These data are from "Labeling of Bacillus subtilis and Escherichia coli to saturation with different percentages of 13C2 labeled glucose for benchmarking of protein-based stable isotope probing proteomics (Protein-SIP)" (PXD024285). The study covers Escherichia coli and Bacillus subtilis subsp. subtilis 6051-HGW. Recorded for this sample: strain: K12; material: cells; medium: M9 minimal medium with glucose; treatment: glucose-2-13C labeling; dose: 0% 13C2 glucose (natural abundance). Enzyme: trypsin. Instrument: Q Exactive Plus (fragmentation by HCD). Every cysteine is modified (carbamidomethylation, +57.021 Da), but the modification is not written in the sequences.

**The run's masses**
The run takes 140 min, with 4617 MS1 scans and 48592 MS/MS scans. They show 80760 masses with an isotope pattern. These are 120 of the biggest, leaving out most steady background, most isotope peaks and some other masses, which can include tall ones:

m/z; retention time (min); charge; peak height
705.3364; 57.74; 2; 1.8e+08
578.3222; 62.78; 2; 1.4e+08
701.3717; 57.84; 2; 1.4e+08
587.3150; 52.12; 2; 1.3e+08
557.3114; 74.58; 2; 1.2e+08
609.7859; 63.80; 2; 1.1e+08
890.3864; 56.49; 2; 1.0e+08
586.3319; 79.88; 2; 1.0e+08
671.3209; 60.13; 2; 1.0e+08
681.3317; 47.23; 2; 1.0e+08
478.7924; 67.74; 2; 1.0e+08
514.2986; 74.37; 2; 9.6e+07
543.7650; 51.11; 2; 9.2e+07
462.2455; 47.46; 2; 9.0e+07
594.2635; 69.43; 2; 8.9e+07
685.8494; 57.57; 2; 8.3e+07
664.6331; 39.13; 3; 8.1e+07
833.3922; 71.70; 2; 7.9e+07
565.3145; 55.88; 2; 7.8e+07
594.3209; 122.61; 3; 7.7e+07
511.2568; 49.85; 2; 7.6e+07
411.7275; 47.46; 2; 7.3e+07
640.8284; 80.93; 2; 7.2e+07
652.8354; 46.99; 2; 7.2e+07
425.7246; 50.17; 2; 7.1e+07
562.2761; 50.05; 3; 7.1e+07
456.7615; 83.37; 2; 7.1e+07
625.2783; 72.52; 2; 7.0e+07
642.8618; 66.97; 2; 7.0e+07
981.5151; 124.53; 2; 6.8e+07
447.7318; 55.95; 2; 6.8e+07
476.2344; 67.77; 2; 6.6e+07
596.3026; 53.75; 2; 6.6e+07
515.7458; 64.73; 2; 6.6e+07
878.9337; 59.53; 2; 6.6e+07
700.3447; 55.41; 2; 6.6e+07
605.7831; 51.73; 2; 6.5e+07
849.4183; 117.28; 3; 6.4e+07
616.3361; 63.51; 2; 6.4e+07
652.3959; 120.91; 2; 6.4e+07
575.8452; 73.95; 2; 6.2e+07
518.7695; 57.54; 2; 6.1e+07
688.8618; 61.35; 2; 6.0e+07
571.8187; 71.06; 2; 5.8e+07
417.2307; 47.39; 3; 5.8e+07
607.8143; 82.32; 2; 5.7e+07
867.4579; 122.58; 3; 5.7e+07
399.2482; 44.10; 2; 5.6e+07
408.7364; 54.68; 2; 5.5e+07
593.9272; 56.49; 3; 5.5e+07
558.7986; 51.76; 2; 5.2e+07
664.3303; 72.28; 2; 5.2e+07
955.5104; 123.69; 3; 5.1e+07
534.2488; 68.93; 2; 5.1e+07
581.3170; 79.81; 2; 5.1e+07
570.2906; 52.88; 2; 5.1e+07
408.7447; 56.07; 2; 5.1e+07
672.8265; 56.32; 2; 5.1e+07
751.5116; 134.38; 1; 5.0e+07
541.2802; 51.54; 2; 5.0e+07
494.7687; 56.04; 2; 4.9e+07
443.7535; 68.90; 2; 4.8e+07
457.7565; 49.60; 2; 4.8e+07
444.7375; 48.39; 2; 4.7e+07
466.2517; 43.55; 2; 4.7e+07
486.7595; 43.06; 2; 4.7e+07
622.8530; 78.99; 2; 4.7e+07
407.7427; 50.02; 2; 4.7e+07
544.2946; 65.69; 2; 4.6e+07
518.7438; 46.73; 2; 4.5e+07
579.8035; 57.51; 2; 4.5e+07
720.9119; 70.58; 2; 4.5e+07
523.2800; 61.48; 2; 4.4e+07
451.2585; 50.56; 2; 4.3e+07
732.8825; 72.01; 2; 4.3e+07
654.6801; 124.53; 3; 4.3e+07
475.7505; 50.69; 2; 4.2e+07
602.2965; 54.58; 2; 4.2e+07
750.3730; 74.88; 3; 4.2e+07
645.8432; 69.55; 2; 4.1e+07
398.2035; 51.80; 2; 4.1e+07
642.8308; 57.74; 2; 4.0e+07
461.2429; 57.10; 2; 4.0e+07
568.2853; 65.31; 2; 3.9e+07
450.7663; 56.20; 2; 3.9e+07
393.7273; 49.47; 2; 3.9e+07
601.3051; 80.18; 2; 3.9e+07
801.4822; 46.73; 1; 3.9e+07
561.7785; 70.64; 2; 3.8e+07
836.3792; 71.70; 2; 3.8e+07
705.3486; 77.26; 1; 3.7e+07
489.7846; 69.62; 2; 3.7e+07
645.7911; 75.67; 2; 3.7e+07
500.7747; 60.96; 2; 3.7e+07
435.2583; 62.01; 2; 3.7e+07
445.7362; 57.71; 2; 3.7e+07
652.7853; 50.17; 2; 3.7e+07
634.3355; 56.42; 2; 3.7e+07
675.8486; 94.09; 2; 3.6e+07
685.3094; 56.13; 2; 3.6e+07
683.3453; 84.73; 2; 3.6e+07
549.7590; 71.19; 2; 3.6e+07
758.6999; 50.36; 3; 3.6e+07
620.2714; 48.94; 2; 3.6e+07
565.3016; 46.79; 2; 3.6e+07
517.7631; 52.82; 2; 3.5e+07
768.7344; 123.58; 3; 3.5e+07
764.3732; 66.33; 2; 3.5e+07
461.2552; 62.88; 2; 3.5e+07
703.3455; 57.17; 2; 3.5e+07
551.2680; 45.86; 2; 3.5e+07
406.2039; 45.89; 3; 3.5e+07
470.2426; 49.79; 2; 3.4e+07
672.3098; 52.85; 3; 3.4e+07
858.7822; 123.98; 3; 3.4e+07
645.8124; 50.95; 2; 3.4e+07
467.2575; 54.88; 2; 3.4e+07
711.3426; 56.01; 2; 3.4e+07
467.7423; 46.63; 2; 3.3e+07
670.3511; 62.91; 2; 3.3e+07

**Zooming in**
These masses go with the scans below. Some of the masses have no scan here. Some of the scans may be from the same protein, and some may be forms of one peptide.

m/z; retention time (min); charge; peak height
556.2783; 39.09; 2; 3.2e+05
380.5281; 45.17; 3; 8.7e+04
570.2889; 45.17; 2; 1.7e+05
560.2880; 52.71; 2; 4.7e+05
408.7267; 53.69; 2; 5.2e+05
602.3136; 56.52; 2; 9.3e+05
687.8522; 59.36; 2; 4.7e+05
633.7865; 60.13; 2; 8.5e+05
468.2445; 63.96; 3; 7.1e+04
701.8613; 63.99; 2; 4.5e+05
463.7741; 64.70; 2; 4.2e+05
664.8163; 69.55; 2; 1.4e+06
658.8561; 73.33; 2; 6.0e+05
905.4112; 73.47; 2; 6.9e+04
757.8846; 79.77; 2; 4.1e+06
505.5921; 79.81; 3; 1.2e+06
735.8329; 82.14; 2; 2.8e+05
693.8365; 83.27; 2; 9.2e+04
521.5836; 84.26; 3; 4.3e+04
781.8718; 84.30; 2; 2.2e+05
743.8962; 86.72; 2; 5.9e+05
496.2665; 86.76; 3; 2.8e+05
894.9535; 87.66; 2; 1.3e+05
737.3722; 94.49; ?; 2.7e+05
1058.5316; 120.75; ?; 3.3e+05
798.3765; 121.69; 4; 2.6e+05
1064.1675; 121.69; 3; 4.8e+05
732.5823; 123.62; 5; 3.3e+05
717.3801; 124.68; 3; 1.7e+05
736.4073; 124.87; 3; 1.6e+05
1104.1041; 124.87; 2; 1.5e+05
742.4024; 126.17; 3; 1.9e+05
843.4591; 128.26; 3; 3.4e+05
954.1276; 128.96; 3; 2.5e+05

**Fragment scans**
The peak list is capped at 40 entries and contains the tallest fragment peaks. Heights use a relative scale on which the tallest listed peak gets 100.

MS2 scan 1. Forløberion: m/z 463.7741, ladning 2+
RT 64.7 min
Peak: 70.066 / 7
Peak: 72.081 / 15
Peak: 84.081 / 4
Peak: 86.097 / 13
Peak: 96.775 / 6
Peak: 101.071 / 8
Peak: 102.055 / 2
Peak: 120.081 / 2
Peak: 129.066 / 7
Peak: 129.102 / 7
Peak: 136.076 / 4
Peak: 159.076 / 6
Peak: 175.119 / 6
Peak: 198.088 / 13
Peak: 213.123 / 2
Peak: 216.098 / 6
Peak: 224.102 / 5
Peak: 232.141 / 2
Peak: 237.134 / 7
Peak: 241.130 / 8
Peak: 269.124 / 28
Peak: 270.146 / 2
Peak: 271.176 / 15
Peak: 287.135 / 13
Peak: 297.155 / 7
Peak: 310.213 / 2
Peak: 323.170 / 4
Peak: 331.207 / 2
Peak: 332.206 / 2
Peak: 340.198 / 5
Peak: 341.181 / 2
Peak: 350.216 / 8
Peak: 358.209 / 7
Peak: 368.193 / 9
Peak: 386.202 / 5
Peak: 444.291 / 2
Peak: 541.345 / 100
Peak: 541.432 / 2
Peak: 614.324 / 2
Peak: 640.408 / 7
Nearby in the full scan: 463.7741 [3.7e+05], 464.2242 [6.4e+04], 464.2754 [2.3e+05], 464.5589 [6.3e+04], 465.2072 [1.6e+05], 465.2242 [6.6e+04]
Likeliest peptide: GASAVPLVGR - 99%
Ion assignments: Imm-P 70.066, Imm-V 72.081, Imm-L/I 86.097, a2 101.071, b2 129.066, int. AS 159.076, y1 175.119, b3-H2O 198.088, b3 216.098, y2 232.141, b4-H2O 269.124, y5 2+ 271.176, b4 287.135, int. VPL 310.213, y3 331.207, a5 358.209, b5-H2O 368.193, b5 386.202, y4 444.291, y5 541.345, y6 640.408

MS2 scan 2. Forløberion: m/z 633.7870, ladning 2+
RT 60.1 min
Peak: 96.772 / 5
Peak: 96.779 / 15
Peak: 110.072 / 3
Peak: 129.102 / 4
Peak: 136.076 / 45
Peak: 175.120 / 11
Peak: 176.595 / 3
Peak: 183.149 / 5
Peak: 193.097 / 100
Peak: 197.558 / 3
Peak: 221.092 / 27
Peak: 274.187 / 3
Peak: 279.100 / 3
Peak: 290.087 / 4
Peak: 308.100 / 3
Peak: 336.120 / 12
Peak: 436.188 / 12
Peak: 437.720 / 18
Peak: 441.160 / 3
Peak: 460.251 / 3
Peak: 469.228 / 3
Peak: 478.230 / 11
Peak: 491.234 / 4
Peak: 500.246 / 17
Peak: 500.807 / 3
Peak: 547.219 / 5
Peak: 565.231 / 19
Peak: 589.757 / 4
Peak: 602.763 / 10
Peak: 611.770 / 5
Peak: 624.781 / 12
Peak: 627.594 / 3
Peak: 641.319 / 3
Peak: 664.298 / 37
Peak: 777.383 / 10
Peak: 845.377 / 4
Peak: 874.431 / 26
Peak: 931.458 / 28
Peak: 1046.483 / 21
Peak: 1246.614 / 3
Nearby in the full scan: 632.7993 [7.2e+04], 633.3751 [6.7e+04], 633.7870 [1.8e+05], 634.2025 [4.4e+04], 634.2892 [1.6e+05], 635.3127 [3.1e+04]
Likeliest peptide: GYDGPIVECEK - 99%
Ion assignments: y1-H2O 129.102, Imm-Y 136.076, a2 193.097, b2 221.092, int. YD 279.100, b3 336.120, y3 436.188, y7 2+ 437.720, y4-H2O 547.219, y4 565.231, parent-H2O 2+ 624.781, y5 664.298, y6 777.383, y7 874.431, y8 931.458, y9 1046.483

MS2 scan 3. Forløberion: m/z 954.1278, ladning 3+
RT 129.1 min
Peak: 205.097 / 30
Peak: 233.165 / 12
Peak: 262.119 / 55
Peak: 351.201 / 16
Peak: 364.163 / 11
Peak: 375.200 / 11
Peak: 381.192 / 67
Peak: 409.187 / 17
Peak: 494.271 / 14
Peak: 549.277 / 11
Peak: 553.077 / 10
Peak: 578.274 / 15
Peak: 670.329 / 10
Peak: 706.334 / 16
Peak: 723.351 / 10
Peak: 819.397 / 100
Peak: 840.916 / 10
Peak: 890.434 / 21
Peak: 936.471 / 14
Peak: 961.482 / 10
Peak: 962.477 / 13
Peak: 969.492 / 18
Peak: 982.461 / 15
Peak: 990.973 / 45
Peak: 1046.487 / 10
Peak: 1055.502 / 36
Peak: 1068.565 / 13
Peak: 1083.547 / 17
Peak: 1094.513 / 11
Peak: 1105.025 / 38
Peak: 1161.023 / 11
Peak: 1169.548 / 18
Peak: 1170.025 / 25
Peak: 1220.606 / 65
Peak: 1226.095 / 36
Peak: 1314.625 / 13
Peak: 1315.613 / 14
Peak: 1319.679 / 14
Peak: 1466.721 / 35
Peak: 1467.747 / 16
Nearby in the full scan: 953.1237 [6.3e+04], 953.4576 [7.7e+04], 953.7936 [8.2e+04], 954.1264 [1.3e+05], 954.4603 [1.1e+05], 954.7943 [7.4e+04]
Likeliest peptide: no peptide assigned

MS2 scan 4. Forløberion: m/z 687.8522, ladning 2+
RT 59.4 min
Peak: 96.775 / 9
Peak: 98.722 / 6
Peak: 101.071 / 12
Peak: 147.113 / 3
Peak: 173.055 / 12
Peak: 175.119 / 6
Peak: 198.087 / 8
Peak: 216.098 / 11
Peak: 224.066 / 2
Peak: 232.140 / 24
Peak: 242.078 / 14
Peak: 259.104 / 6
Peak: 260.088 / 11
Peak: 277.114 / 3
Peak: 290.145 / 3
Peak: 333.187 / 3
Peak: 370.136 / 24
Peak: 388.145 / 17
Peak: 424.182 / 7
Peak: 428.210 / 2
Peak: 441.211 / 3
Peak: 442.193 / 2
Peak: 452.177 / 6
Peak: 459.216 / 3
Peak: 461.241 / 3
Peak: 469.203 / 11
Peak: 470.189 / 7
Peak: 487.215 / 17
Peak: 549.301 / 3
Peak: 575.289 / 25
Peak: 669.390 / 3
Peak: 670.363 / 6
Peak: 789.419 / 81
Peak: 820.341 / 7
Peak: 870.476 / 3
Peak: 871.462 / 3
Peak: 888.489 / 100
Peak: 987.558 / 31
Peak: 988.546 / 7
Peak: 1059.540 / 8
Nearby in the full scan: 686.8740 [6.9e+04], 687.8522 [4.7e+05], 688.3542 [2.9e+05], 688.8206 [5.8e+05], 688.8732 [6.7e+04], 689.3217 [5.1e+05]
Likeliest peptide: DGSQVVTLNQGTR - 99%
Ion assignments: Imm-Q 101.071, b2 173.055, y1 175.119, int. SQ-H2O 198.087, int. SQ 216.098, b3-H2O 242.078, b3 260.088, y3 333.187, b4-H2O 370.136, b4 388.145, a5 459.216, y4 461.241, b5-H2O 469.203, b5-NH3 470.189, b5 487.215, y10-H2O 2+ 549.301, y5 575.289, y6-H2O 670.363, y7 789.419, y8-H2O 870.476, y8-NH3 871.462, y8 888.489, y9 987.558

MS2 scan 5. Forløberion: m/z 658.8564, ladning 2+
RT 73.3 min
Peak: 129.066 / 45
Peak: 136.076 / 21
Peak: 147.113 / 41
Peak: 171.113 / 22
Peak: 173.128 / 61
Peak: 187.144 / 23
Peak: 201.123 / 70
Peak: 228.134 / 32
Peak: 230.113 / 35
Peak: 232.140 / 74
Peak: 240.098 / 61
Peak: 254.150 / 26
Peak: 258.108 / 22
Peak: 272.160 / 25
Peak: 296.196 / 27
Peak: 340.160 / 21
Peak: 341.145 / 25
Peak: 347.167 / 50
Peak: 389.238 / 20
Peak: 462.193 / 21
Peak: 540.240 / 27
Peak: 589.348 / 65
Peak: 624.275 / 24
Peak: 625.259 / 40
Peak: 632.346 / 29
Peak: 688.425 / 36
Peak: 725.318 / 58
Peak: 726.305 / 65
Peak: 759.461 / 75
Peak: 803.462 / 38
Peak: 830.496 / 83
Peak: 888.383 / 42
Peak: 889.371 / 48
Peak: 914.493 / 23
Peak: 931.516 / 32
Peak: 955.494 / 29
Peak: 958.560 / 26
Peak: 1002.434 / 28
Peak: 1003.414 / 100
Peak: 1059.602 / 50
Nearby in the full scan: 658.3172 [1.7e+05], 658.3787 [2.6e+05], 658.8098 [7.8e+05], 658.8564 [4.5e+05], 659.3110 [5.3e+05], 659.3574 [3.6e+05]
Likeliest peptide: EQTQAAVSLLEK - 99%
Ion assignments: y1 147.113, a2 230.113, b2-H2O 240.098, b2 258.108, b3-H2O 341.145, y3 389.238, b5-H2O 540.240, y5 589.348, y6 688.425, y7 759.461, y8 830.496, y9 958.560, y10 1059.602
Looks chimeric with: LSINYTYNDGR (2+), giving b2 201.123, y2 232.140, y3 347.167, y5 624.275, y6 725.318, y7 888.383

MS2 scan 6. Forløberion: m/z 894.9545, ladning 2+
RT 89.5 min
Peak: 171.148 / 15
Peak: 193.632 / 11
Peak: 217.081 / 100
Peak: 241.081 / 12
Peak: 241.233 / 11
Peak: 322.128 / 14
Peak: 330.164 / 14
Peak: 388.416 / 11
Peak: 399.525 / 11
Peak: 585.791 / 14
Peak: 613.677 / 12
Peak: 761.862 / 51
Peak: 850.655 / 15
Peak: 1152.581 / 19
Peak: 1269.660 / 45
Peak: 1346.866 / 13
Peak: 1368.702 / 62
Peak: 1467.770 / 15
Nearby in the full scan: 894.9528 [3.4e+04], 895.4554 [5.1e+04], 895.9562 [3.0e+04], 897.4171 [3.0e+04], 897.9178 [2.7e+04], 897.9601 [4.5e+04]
Likeliest peptide: ITSFSHPEIGTVVVSES - 90%
Ion assignments: y2-H2O 217.081, y3 322.128, b11 2+ 585.791, b11-H2O 1152.581, b12 1269.660, b13 1368.702, b14 1467.770

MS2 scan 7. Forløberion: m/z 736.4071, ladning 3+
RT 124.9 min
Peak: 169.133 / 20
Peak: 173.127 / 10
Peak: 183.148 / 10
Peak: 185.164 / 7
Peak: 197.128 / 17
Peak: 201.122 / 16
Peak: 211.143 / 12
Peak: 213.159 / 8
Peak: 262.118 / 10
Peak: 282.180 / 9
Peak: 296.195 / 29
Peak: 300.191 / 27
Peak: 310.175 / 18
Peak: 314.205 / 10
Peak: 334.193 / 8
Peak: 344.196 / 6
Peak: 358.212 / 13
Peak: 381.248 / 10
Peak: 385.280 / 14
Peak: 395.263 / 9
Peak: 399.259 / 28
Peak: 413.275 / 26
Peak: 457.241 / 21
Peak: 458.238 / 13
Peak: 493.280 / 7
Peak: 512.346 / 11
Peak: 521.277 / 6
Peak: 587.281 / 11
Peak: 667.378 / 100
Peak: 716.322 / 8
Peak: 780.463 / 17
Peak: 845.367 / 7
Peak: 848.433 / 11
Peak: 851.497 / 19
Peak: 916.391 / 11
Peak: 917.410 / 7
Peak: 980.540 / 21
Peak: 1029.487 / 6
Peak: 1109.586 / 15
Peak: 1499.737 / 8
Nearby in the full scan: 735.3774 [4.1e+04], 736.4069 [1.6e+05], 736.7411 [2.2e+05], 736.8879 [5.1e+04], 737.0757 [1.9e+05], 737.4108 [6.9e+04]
Likeliest peptide: ISLVVPVFNEEEAIPIFYK - 99%
Ion assignments: int. VP-CO 169.133, a2 173.127, int. IP-CO 183.148, int. LV-CO 185.164, int. VP 197.128, b2 201.122, int. IP 211.143, int. LV 213.159, int. FN 262.118, int. AIP 282.180, b3-H2O 296.195, int. SLV 300.191, y2 310.175, b3 314.205, y5 2+ 334.193, int. PVF 344.196, int. PIF 358.212, a4 385.280, b4-H2O 395.263, int. SLVV 399.259, b4 413.275, y3 457.241, int. PVFN 458.238, b5 512.346, int. PIFY 521.277, int. PVFNE 587.281, y5 667.378, int. PVFNEE 716.322, y6 780.463, y14 2+ 848.433, y7 851.497, y8 980.540, y9 1109.586, y12 1499.737

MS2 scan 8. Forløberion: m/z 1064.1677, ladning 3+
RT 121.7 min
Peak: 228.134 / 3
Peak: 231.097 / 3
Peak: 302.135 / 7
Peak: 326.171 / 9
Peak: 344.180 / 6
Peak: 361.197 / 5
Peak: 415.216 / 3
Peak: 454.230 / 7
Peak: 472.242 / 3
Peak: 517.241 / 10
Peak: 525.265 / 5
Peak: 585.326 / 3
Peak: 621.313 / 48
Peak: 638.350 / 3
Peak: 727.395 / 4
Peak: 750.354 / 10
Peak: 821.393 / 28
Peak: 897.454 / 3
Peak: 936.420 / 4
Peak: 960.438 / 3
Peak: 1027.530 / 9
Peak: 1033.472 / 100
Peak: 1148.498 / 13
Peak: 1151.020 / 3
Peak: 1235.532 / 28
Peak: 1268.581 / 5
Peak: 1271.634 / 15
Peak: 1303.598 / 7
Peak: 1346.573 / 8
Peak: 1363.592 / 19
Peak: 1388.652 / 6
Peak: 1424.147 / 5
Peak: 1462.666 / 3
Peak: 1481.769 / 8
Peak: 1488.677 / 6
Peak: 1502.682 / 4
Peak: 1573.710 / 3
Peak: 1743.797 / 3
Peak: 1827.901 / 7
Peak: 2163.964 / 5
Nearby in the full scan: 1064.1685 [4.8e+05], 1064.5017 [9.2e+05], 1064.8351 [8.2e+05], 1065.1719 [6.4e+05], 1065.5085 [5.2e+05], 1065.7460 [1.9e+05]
Likeliest peptide: ITEAGLAYAHPFPLSCVQSDPDAEPYWR - 99%
Ion assignments: int. VQ 228.134, int. TE 231.097, int. TEA 302.135, b3-H2O 326.171, b3 344.180, y2 361.197, b4 415.216, b5-H2O 454.230, b5 472.242, y8 2+ 517.241, b6 585.326, y4 621.313, b7-H2O 638.350, y5 750.354, y6 821.393, y7 936.420, y16 2+ 960.438, b10 1027.530, y8 1033.472, y9 1148.498, y19 2+ 1151.020, y10 1235.532, b12 1271.634, y22 2+ 1303.598, y11-NH3 1346.573, y11 1363.592, y24 2+ 1388.652, y25 2+ 1424.147, y12 1462.666, b14 1481.769, y26 2+ 1488.677, b17 1827.901, y18 2163.964

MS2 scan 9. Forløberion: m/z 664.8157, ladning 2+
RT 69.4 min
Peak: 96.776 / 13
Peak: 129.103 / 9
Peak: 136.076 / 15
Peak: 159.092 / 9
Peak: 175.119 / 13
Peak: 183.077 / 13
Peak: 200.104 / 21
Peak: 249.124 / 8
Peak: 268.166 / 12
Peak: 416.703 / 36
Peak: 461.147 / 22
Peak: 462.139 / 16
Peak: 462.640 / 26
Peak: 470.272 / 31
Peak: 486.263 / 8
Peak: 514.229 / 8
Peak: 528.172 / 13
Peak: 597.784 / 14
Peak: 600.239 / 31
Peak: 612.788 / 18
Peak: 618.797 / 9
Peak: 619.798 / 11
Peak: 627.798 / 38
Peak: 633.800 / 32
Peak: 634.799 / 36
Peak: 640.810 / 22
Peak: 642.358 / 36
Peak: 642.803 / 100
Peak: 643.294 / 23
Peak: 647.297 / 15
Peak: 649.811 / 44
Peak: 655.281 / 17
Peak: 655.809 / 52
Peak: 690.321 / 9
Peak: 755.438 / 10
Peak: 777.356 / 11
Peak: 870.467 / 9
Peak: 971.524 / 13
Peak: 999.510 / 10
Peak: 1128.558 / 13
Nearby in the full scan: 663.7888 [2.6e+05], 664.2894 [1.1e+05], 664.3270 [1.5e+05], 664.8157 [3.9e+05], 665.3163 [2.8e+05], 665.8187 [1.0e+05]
Likeliest peptide: not identified
Part of the spectrum fits: AQEEDLPADALR (2+), giving y1 175.119, b2 200.104, y6 642.358, y7 755.438, y8 870.467, y9 999.510, y10 1128.558

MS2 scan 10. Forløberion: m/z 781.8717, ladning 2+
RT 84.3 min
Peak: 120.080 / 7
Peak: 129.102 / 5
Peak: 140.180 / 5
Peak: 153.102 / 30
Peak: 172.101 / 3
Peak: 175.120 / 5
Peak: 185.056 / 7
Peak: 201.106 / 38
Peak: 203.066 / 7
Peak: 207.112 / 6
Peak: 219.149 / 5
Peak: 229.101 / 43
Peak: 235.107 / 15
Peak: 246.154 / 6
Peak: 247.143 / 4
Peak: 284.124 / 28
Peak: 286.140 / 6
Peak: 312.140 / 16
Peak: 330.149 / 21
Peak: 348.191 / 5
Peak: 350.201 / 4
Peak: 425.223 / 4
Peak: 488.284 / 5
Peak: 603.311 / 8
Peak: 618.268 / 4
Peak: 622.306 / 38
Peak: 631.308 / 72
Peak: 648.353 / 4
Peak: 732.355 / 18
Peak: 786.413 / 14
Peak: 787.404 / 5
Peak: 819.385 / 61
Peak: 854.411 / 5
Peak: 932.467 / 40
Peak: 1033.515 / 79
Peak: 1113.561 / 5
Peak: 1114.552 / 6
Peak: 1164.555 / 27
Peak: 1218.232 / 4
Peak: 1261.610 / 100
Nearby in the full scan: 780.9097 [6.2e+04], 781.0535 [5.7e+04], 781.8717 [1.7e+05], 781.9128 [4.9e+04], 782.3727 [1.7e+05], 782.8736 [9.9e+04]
Likeliest peptide: DSVPMTLSEDEIAR - 99%
Ion assignments: y1 175.120, b2-H2O 185.056, int. PM-CO 201.106, b2 203.066, int. PM 229.101, y2 246.154, b3-H2O 284.124, int. PMT-H2O 312.140, int. PMT 330.149, y4 488.284, y5 603.311, y11-H2O 2+ 622.306, y11 2+ 631.308, y6 732.355, y7 819.385, y8 932.467, y9 1033.515, y10 1164.555, y11 1261.610

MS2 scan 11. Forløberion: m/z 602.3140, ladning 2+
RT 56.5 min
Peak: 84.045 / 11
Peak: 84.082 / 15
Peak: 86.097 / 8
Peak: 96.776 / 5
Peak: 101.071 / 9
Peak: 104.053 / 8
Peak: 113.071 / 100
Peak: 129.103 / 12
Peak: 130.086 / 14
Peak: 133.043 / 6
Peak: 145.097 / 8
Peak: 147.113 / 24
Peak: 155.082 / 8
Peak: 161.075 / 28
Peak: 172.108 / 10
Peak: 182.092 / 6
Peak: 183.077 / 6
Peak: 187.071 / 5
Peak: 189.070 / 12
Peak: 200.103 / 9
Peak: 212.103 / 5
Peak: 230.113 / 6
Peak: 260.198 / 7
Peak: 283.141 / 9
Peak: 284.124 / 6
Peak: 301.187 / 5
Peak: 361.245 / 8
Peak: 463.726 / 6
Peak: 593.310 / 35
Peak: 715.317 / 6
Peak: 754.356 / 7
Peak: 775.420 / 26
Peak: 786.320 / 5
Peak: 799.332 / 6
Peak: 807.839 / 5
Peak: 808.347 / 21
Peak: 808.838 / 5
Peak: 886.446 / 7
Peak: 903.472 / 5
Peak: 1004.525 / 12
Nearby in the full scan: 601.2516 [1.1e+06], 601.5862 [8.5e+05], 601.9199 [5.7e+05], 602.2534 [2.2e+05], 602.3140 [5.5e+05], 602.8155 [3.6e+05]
Likeliest peptide: QATQGDELTIK - 99%
Ion assignments: Imm-E-H2O 84.045, Imm-K-NH3 84.082, Imm-L/I 86.097, a1 101.071, y1-H2O 129.103, y1-NH3 130.086, y1 147.113, a2 172.108, b2-H2O 182.092, b2-NH3 183.077, b2 200.103, int. TQ-H2O 212.103, int. TQ 230.113, y2 260.198, b3-H2O 283.141, b3-NH3 284.124, y3 361.245, parent-H2O 2+ 593.310, y7 775.420, y8-NH3 886.446, y8 903.472, y9 1004.525

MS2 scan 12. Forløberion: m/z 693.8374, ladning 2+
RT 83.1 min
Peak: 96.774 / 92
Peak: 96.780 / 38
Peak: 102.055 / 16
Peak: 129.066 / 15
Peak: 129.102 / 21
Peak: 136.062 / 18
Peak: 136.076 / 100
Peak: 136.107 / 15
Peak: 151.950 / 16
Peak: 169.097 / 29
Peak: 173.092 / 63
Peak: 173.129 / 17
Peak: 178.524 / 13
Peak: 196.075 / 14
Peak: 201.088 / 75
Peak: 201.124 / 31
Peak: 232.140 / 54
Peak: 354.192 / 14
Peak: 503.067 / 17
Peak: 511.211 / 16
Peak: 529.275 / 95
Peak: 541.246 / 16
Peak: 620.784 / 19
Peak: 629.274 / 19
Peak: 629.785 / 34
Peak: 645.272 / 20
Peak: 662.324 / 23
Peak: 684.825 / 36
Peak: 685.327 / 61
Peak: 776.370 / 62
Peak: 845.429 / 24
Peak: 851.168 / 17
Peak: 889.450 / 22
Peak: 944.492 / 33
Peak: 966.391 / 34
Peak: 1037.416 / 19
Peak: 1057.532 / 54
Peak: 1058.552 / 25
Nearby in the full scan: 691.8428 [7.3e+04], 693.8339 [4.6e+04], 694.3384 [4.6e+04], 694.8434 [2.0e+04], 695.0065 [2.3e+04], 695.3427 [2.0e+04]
Likeliest peptide: AEEPALNMLADGR - 99%
Ion assignments: Imm-E 102.055, int. PA 169.097, a2 173.092, b2 201.088, y2 232.140, y10 2+ 529.275, y6 662.324, parent-H2O 2+ 684.825, parent-NH3 2+ 685.327, y7 776.370, y8 889.450, y10 1057.532

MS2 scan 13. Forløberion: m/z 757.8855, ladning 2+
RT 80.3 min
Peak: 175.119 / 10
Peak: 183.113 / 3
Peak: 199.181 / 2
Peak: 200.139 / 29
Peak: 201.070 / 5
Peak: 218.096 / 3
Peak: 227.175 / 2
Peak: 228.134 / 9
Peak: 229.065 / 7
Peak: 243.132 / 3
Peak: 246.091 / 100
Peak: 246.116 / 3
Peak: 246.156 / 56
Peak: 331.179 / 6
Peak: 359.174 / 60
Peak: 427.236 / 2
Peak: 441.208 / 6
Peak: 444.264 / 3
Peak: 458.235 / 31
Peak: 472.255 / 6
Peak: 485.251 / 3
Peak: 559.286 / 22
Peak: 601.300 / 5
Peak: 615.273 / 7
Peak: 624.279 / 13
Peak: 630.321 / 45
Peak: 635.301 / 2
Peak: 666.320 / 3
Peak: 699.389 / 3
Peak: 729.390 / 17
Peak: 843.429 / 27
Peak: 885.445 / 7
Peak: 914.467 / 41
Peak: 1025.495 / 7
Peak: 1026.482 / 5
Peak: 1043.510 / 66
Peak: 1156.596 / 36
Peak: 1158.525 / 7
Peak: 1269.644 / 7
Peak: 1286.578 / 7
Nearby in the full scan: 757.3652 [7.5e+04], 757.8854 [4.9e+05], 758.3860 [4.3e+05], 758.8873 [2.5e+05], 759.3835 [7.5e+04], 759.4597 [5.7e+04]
Likeliest peptide: MNIIEANVATPDAR - 99%
Ion assignments: y1 175.119, int. II-CO 199.181, int. NI-CO 200.139, a2 218.096, int. II 227.175, int. NI 228.134, b2-NH3 229.065, int. IE 243.132, b2 246.091, y2 246.156, a3 331.179, b3 359.174, y4-NH3 441.208, a4 444.264, y4 458.235, b4 472.255, y5 559.286, b5 601.300, y6 630.321, y7 729.390, y8 843.429, b8 885.445, y9 914.467, y10-H2O 1025.495, y10-NH3 1026.482, y10 1043.510, y11 1156.596

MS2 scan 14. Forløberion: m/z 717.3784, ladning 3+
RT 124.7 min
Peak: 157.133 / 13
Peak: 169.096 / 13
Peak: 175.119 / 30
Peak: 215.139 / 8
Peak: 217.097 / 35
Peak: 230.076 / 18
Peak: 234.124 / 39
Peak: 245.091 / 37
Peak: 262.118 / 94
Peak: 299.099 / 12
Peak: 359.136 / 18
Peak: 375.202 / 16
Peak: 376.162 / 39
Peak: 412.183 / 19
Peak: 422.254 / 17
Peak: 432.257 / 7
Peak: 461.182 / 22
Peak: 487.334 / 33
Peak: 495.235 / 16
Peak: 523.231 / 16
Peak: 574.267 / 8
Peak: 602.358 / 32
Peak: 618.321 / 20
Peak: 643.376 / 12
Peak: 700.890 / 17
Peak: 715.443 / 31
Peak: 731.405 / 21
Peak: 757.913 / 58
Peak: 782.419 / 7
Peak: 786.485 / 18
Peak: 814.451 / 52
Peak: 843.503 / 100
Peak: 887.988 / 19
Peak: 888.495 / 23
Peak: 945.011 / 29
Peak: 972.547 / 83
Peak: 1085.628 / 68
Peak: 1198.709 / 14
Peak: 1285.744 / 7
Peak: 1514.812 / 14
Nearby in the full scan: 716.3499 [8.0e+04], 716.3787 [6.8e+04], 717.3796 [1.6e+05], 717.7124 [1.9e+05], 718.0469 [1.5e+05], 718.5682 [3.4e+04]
Likeliest peptide: FNNFINDSLLEGAIDALKR - 99%
Ion assignments: y1 175.119, int. ND 230.076, a2 234.124, b2-NH3 245.091, b2 262.118, b3-NH3 359.136, int. NFI 375.202, b3 376.162, y8 2+ 422.254, y4 487.334, a4 495.235, b4 523.231, y5 602.358, y12 2+ 643.376, y13 2+ 700.890, y6 715.443, y14 2+ 757.913, y7 786.485, y15 2+ 814.451, y8 843.503, y16 2+ 887.988, y16 2+ M+1 888.495, y17 2+ 945.011, y9 972.547, y10 1085.628, y11 1198.709, y12 1285.744, y14 1514.812

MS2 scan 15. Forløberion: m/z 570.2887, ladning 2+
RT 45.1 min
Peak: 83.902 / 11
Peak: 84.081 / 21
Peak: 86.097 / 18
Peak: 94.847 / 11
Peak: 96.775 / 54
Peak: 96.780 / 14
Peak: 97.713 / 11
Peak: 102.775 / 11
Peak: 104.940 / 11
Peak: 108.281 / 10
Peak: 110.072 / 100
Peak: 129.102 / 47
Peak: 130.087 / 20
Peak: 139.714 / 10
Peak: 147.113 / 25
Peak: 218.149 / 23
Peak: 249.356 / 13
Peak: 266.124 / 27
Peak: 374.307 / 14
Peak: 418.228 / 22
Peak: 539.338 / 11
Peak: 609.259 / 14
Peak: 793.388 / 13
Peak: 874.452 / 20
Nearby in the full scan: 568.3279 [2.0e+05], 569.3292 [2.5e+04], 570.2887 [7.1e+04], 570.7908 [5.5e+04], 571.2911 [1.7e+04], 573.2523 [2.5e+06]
Likeliest peptide: HQDEVLAEAK - 99%
Ion assignments: Imm-K-NH3 84.081, Imm-L/I 86.097, Imm-H 110.072, y1-H2O 129.102, y1-NH3 130.087, y1 147.113, y2 218.149, b2 266.124, y4 418.228, b5 609.259, b7 793.388, y8 874.452

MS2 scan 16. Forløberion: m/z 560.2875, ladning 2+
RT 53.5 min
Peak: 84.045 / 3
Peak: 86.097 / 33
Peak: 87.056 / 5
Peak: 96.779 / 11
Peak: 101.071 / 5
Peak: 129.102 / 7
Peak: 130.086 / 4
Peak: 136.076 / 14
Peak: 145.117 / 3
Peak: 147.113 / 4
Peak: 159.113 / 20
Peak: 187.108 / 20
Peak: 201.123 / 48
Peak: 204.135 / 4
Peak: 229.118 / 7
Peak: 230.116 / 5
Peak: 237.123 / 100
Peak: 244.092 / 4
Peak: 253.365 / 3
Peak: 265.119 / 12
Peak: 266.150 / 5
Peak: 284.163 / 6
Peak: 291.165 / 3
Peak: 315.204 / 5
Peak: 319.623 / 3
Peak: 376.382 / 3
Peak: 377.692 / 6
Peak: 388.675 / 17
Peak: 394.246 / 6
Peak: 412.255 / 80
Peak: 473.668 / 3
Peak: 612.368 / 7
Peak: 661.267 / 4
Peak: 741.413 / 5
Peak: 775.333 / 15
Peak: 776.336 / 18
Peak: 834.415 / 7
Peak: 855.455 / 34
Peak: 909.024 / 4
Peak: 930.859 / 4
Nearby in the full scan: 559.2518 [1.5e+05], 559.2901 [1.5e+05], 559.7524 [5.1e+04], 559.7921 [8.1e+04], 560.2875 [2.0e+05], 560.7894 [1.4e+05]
Likeliest peptide: TYNESLPPAK - 99%
Ion assignments: Imm-E-H2O 84.045, Imm-L/I 86.097, Imm-N 87.056, y1-H2O 129.102, y1-NH3 130.086, Imm-Y 136.076, y1 147.113, y2-NH3 201.123, a2 237.123, int. NE 244.092, b2 265.119, int. PPA 266.150, y3 315.204, y4-H2O 394.246, y4 412.255, y6 612.368, y7 741.413, y8 855.455

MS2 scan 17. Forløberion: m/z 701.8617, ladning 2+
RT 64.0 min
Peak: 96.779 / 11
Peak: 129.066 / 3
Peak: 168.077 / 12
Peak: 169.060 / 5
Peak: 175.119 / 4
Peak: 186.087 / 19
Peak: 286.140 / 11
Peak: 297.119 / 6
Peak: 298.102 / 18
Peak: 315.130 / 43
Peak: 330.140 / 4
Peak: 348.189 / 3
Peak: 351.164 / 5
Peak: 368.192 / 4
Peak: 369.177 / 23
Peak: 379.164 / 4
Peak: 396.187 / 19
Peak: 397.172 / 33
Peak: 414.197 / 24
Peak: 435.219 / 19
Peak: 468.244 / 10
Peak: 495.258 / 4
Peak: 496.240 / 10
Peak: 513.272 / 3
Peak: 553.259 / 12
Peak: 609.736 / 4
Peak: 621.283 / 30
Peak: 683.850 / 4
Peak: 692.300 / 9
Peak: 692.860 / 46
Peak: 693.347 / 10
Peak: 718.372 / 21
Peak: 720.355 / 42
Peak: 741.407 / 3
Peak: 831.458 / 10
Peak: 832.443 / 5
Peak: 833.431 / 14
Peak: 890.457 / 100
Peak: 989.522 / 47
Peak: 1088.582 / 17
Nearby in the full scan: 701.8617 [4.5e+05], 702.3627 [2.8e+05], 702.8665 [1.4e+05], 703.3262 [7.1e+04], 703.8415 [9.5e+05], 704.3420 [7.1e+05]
Likeliest peptide: QGEVVGIVGESGSGK - 99%
Ion assignments: b2-H2O 168.077, b2-NH3 169.060, b2 186.087, int. GEV 286.140, b3-H2O 297.119, b3-NH3 298.102, b3 315.130, y4 348.189, b4-H2O 396.187, b4-NH3 397.172, b4 414.197, y5 435.219, y11 2+ 495.258, b5-NH3 496.240, b5 513.272, b6-NH3 553.259, y7 621.283, parent-H2O 2+ 692.860, parent-NH3 2+ 693.347, y8 720.355, y9 833.431, y10 890.457, y11 989.522, y12 1088.582

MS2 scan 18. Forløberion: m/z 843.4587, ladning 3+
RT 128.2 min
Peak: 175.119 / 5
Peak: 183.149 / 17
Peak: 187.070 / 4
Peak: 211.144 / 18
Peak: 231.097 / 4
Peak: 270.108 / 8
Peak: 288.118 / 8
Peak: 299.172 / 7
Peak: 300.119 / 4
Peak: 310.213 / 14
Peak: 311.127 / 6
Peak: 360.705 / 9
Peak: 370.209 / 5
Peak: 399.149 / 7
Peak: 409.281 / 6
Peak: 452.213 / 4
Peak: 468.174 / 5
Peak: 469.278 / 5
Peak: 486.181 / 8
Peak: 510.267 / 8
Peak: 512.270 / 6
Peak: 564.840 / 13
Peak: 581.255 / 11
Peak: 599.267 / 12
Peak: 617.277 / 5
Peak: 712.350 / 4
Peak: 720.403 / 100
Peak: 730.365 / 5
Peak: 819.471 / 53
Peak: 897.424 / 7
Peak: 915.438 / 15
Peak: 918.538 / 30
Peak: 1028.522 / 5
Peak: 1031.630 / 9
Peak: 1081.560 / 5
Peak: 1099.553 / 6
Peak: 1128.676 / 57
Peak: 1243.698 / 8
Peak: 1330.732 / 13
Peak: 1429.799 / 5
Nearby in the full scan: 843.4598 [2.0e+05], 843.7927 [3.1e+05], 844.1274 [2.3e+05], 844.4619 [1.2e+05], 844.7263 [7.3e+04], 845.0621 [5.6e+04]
Likeliest peptide: DATESIINALAVSDPLVVPLSFTR - 99%
Ion assignments: y1 175.119, int. PL-CO 183.149, b2 187.070, int. PL 211.144, int. TE 231.097, b3-H2O 270.108, b3 288.118, int. INA 299.172, int. SDP 300.119, int. PLV 310.213, y6 2+ 360.705, int. NALA 370.209, b4-H2O 399.149, int. PLVV 409.281, b5-H2O 486.181, y4 510.267, y10 2+ 564.840, b6-H2O 599.267, b6 617.277, b7-H2O 712.350, y6 720.403, b7 730.365, y7 819.471, b9-H2O 897.424, b9 915.438, y8 918.538, b10 1028.522, y9 1031.630, b11-H2O 1081.560, b11 1099.553, y10 1128.676, y11 1243.698, y12 1330.732, y13 1429.799

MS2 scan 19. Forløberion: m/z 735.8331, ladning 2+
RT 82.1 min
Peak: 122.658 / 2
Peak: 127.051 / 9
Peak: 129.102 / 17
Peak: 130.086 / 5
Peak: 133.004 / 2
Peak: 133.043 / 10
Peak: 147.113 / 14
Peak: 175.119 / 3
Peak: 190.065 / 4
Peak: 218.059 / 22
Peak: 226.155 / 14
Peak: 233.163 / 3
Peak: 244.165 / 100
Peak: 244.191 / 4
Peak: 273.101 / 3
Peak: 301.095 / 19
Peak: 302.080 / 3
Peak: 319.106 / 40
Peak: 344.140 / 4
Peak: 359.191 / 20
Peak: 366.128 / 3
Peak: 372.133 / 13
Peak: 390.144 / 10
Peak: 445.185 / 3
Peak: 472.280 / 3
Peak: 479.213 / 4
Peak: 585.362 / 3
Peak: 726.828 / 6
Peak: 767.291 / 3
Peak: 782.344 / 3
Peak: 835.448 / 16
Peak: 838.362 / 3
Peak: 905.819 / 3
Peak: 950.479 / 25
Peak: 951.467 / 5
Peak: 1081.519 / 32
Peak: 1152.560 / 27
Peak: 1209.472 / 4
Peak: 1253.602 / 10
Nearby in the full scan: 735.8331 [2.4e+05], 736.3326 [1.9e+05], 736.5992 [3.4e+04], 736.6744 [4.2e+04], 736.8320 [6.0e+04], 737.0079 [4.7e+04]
Likeliest peptide: CGTAMDSYLIDPK - 99%
Ion assignments: y1-H2O 129.102, y1-NH3 130.086, a1 133.043, y1 147.113, a2 190.065, b2 218.059, y2-H2O 226.155, y2 244.165, b3-H2O 301.095, b3 319.106, y3 359.191, int. DSY 366.128, b4-H2O 372.133, b4 390.144, y4 472.280, int. DSYL 479.213, y5 585.362, parent-H2O 2+ 726.828, y7 835.448, y8 950.479, y9 1081.519, y10 1152.560, b11-H2O 1209.472, y11 1253.602

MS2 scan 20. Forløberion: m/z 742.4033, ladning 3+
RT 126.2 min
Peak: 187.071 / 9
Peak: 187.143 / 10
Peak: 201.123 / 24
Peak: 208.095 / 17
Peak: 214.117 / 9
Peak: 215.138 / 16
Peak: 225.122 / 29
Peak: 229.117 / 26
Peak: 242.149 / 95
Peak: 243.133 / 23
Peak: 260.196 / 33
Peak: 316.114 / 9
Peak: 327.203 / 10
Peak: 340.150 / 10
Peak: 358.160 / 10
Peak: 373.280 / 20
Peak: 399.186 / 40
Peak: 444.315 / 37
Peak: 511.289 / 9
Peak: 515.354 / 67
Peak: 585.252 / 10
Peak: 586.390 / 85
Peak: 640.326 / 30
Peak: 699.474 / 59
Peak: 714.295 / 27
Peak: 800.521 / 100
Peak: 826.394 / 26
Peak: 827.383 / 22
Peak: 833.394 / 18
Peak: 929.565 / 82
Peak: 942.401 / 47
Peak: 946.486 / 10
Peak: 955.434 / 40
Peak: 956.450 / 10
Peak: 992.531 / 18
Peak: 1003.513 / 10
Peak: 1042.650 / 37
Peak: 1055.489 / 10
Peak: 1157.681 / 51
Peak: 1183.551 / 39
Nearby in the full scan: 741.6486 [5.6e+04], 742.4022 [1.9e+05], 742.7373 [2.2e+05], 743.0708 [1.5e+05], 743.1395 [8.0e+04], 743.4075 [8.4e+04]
Likeliest peptide: IQPTAEGEELDLETLAAALLK - 99%
Ion assignments: int. EG 187.071, y3 2+ 187.143, int. LD-CO 201.123, int. AAA 214.117, int. TL 215.138, b2-NH3 225.122, int. LD 229.117, b2 242.149, int. EL 243.133, y2 260.196, int. EGE 316.114, int. LAAA 327.203, int. ELD-H2O 340.150, int. ELD 358.160, y3 373.280, int. PTAE 399.186, y4 444.315, b5 511.289, y5 515.354, int. PTAEGE 585.252, y6 586.390, b6 640.326, y7 699.474, y8 800.521, b8 826.394, y9 929.565, b9 955.434, y19 2+ 992.531, y10 1042.650, y11 1157.681, b11 1183.551

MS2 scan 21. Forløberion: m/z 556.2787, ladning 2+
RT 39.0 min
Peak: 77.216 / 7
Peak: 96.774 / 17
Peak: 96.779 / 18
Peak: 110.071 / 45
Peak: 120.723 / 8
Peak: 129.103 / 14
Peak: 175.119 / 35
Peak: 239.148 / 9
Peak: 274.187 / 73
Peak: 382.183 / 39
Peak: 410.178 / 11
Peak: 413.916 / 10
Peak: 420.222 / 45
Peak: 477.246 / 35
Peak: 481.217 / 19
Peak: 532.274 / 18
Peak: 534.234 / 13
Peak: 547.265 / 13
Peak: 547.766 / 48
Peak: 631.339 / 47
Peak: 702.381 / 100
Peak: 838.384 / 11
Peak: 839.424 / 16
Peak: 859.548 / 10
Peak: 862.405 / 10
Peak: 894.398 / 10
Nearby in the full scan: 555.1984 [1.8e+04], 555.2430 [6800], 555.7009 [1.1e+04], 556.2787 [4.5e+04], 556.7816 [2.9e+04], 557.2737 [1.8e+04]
Likeliest peptide: SANHAVEEVR - 99%
Ion assignments: Imm-H 110.071, y1 175.119, y2 274.187, a4 382.183, b4 410.178, y7 2+ 420.222, y8 2+ 477.246, b5 481.217, y4 532.274, parent-H2O 2+ 547.265, parent-NH3 2+ 547.766, y5 631.339, y6 702.381, b8 838.384, y7 839.424

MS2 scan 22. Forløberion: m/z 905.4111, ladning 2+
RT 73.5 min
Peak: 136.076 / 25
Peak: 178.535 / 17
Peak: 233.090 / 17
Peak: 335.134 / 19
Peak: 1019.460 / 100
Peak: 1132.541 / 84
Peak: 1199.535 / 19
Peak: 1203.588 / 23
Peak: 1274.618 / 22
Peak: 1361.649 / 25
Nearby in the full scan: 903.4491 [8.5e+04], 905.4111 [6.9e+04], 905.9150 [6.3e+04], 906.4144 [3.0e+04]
Likeliest peptide: NGYNSAALN[Deamidated]GDMNQALR - 55%; alternatively NGYNSAALNGDMN[Deamidated]QALR - 20%; alternatively something unlisted - 25%
Ion assignments (first sequence): Imm-Y 136.076, b3 335.134, y9 1019.460, y10 1132.541, y11 1203.588, y12 1274.618, y13 1361.649

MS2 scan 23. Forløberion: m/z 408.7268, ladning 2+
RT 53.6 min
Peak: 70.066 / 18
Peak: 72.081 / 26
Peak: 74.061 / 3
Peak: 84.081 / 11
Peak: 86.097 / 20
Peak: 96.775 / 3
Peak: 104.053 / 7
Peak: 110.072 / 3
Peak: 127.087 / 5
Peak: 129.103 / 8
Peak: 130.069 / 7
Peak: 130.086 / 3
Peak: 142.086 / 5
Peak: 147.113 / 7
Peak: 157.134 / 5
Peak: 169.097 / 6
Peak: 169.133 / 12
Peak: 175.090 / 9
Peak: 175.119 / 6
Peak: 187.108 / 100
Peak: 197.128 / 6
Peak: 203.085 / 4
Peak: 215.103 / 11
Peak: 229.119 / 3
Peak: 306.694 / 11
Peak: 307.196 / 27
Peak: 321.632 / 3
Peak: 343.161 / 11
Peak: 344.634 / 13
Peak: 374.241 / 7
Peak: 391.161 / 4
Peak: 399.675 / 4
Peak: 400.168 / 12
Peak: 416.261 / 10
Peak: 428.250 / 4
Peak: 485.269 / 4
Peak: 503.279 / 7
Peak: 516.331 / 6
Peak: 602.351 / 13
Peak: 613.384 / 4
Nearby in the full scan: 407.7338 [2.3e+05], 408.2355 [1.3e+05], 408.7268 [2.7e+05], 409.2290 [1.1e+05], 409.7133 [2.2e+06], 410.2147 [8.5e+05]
Likeliest peptide: DVVENIK - 95%
Ion assignments: Imm-V 72.081, Imm-K-NH3 84.081, Imm-L/I 86.097, y1-H2O 129.103, y1-NH3 130.086, y1 147.113, a2 187.108, b2 215.103, int. VE 229.119, int. VEN 343.161, y3 374.241, y4-H2O 485.269, y4 503.279, y5 602.351

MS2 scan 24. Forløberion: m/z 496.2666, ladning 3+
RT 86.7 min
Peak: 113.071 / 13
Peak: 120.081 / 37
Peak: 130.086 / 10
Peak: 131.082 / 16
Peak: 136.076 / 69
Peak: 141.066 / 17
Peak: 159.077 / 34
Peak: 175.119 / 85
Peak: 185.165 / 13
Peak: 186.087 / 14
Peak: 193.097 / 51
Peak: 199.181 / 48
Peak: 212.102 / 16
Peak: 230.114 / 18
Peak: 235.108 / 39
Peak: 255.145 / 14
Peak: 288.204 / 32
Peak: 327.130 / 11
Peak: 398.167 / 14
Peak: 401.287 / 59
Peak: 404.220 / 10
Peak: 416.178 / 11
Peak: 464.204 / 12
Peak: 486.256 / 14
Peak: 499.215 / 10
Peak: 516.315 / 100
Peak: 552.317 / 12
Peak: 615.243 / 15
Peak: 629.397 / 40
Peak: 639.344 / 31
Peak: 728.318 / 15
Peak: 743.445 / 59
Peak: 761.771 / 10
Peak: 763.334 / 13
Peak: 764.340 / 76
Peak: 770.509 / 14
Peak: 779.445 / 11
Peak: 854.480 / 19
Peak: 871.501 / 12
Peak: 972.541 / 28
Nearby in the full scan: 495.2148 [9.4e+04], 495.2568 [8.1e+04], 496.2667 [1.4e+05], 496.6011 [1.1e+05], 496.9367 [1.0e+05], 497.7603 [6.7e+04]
Likeliest peptide: GTADAVTQNLDIIR - 99%
Ion assignments: a2 131.082, b2-H2O 141.066, b2 159.077, y1 175.119, b3-H2O 212.102, b3 230.114, y2 288.204, b4-H2O 327.130, b5-H2O 398.167, y3 401.287, b5 416.178, y4 516.315, y5 629.397, y6 743.445, y7-NH3 854.480, y7 871.501, y8 972.541

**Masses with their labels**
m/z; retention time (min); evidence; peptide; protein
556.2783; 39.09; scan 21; SANHAVEEVR; coaA
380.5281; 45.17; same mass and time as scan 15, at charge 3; HQDEVLAEAK; lptF
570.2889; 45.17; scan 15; HQDEVLAEAK; lptF
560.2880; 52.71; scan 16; TYNESLPPAK; glgC
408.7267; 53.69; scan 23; DVVENIK; yfdH
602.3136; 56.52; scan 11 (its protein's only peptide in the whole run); QATQGDELTIK; coaBC (rests on one peptide)
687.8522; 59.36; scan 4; DGSQVVTLNQGTR; lptF
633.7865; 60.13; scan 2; GYDGPIVECEK; topA
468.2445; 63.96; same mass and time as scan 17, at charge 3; QGEVVGIVGESGSGK; dppD
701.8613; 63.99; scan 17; QGEVVGIVGESGSGK; dppD
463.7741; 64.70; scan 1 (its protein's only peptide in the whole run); GASAVPLVGR; mltA (rests on one peptide)
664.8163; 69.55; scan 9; unlabelled; -
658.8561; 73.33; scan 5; EQTQAAVSLLEK; topA
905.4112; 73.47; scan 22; NGYNSAALN[Deamidated]GDMNQALR (uncertain); deaD, if the peptide is right
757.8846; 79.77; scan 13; MNIIEANVATPDAR; ribH
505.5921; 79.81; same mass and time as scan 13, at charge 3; MNIIEANVATPDAR; ribH
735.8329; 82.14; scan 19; CGTAMDSYLIDPK; topA
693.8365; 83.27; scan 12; AEEPALNMLADGR; dppD
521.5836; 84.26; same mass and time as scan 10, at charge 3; DSVPMTLSEDEIAR; coaA
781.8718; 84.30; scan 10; DSVPMTLSEDEIAR; coaA
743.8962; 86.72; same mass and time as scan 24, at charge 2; GTADAVTQNLDIIR; glgC
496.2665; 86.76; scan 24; GTADAVTQNLDIIR; glgC
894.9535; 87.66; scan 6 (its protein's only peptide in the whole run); ITSFSHPEIGTVVVSES; rof (rests on one peptide)
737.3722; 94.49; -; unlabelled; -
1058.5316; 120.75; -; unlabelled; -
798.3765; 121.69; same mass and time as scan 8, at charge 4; ITEAGLAYAHPFPLSCVQSDPDAEPYWR; glgC
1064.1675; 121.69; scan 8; ITEAGLAYAHPFPLSCVQSDPDAEPYWR; glgC
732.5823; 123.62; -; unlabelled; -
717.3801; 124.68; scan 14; FNNFINDSLLEGAIDALKR; ribH
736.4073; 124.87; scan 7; ISLVVPVFNEEEAIPIFYK; yfdH
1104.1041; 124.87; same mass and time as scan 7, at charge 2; ISLVVPVFNEEEAIPIFYK; yfdH
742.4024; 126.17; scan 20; IQPTAEGEELDLETLAAALLK; deaD
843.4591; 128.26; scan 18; DATESIINALAVSDPLVVPLSFTR; yfdH
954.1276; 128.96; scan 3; unlabelled; -

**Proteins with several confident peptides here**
- Scans 2, 5 and 19: 3 peptides of DNA topoisomerase 1 (topA, P06612). These scans cover residues 252-263, 665-677 and 703-713 of its 865 residues.
- Scans 4 and 15: 2 peptides of Lipopolysaccharide export system permease protein LptF (lptF, P0AFA0). These scans cover residues 127-136 and 200-212 of its 366 residues.
- Scans 7, 18 and 23: 3 peptides of Prophage bactoprenol glucosyl transferase homolog (yfdH, P77293). These scans cover residues 3-21, 45-68 and 162-168 of its 306 residues.
- Scans 8, 16 and 24: 3 peptides of Glucose-1-phosphate adenylyltransferase (glgC, P0A6V3). These scans cover residues 116-129, 248-275 and 308-317 of its 431 residues.
- Scans 10 and 21: 2 peptides of Pantothenate kinase (coaA, P0A6I5). These scans cover residues 25-38 and 304-313 of its 316 residues.
- Scans 12 and 17: 2 peptides of Dipeptide transport ATP-binding protein DppD (dppD, P0AAG1). These scans cover residues 32-46 and 299-311 of its 327 residues.
- Scans 13 and 14: 2 peptides of 6,7-dimethyl-8-ribityllumazine synthase (ribH, P61717). These scans cover residues 1-14 and 22-40 of its 156 residues.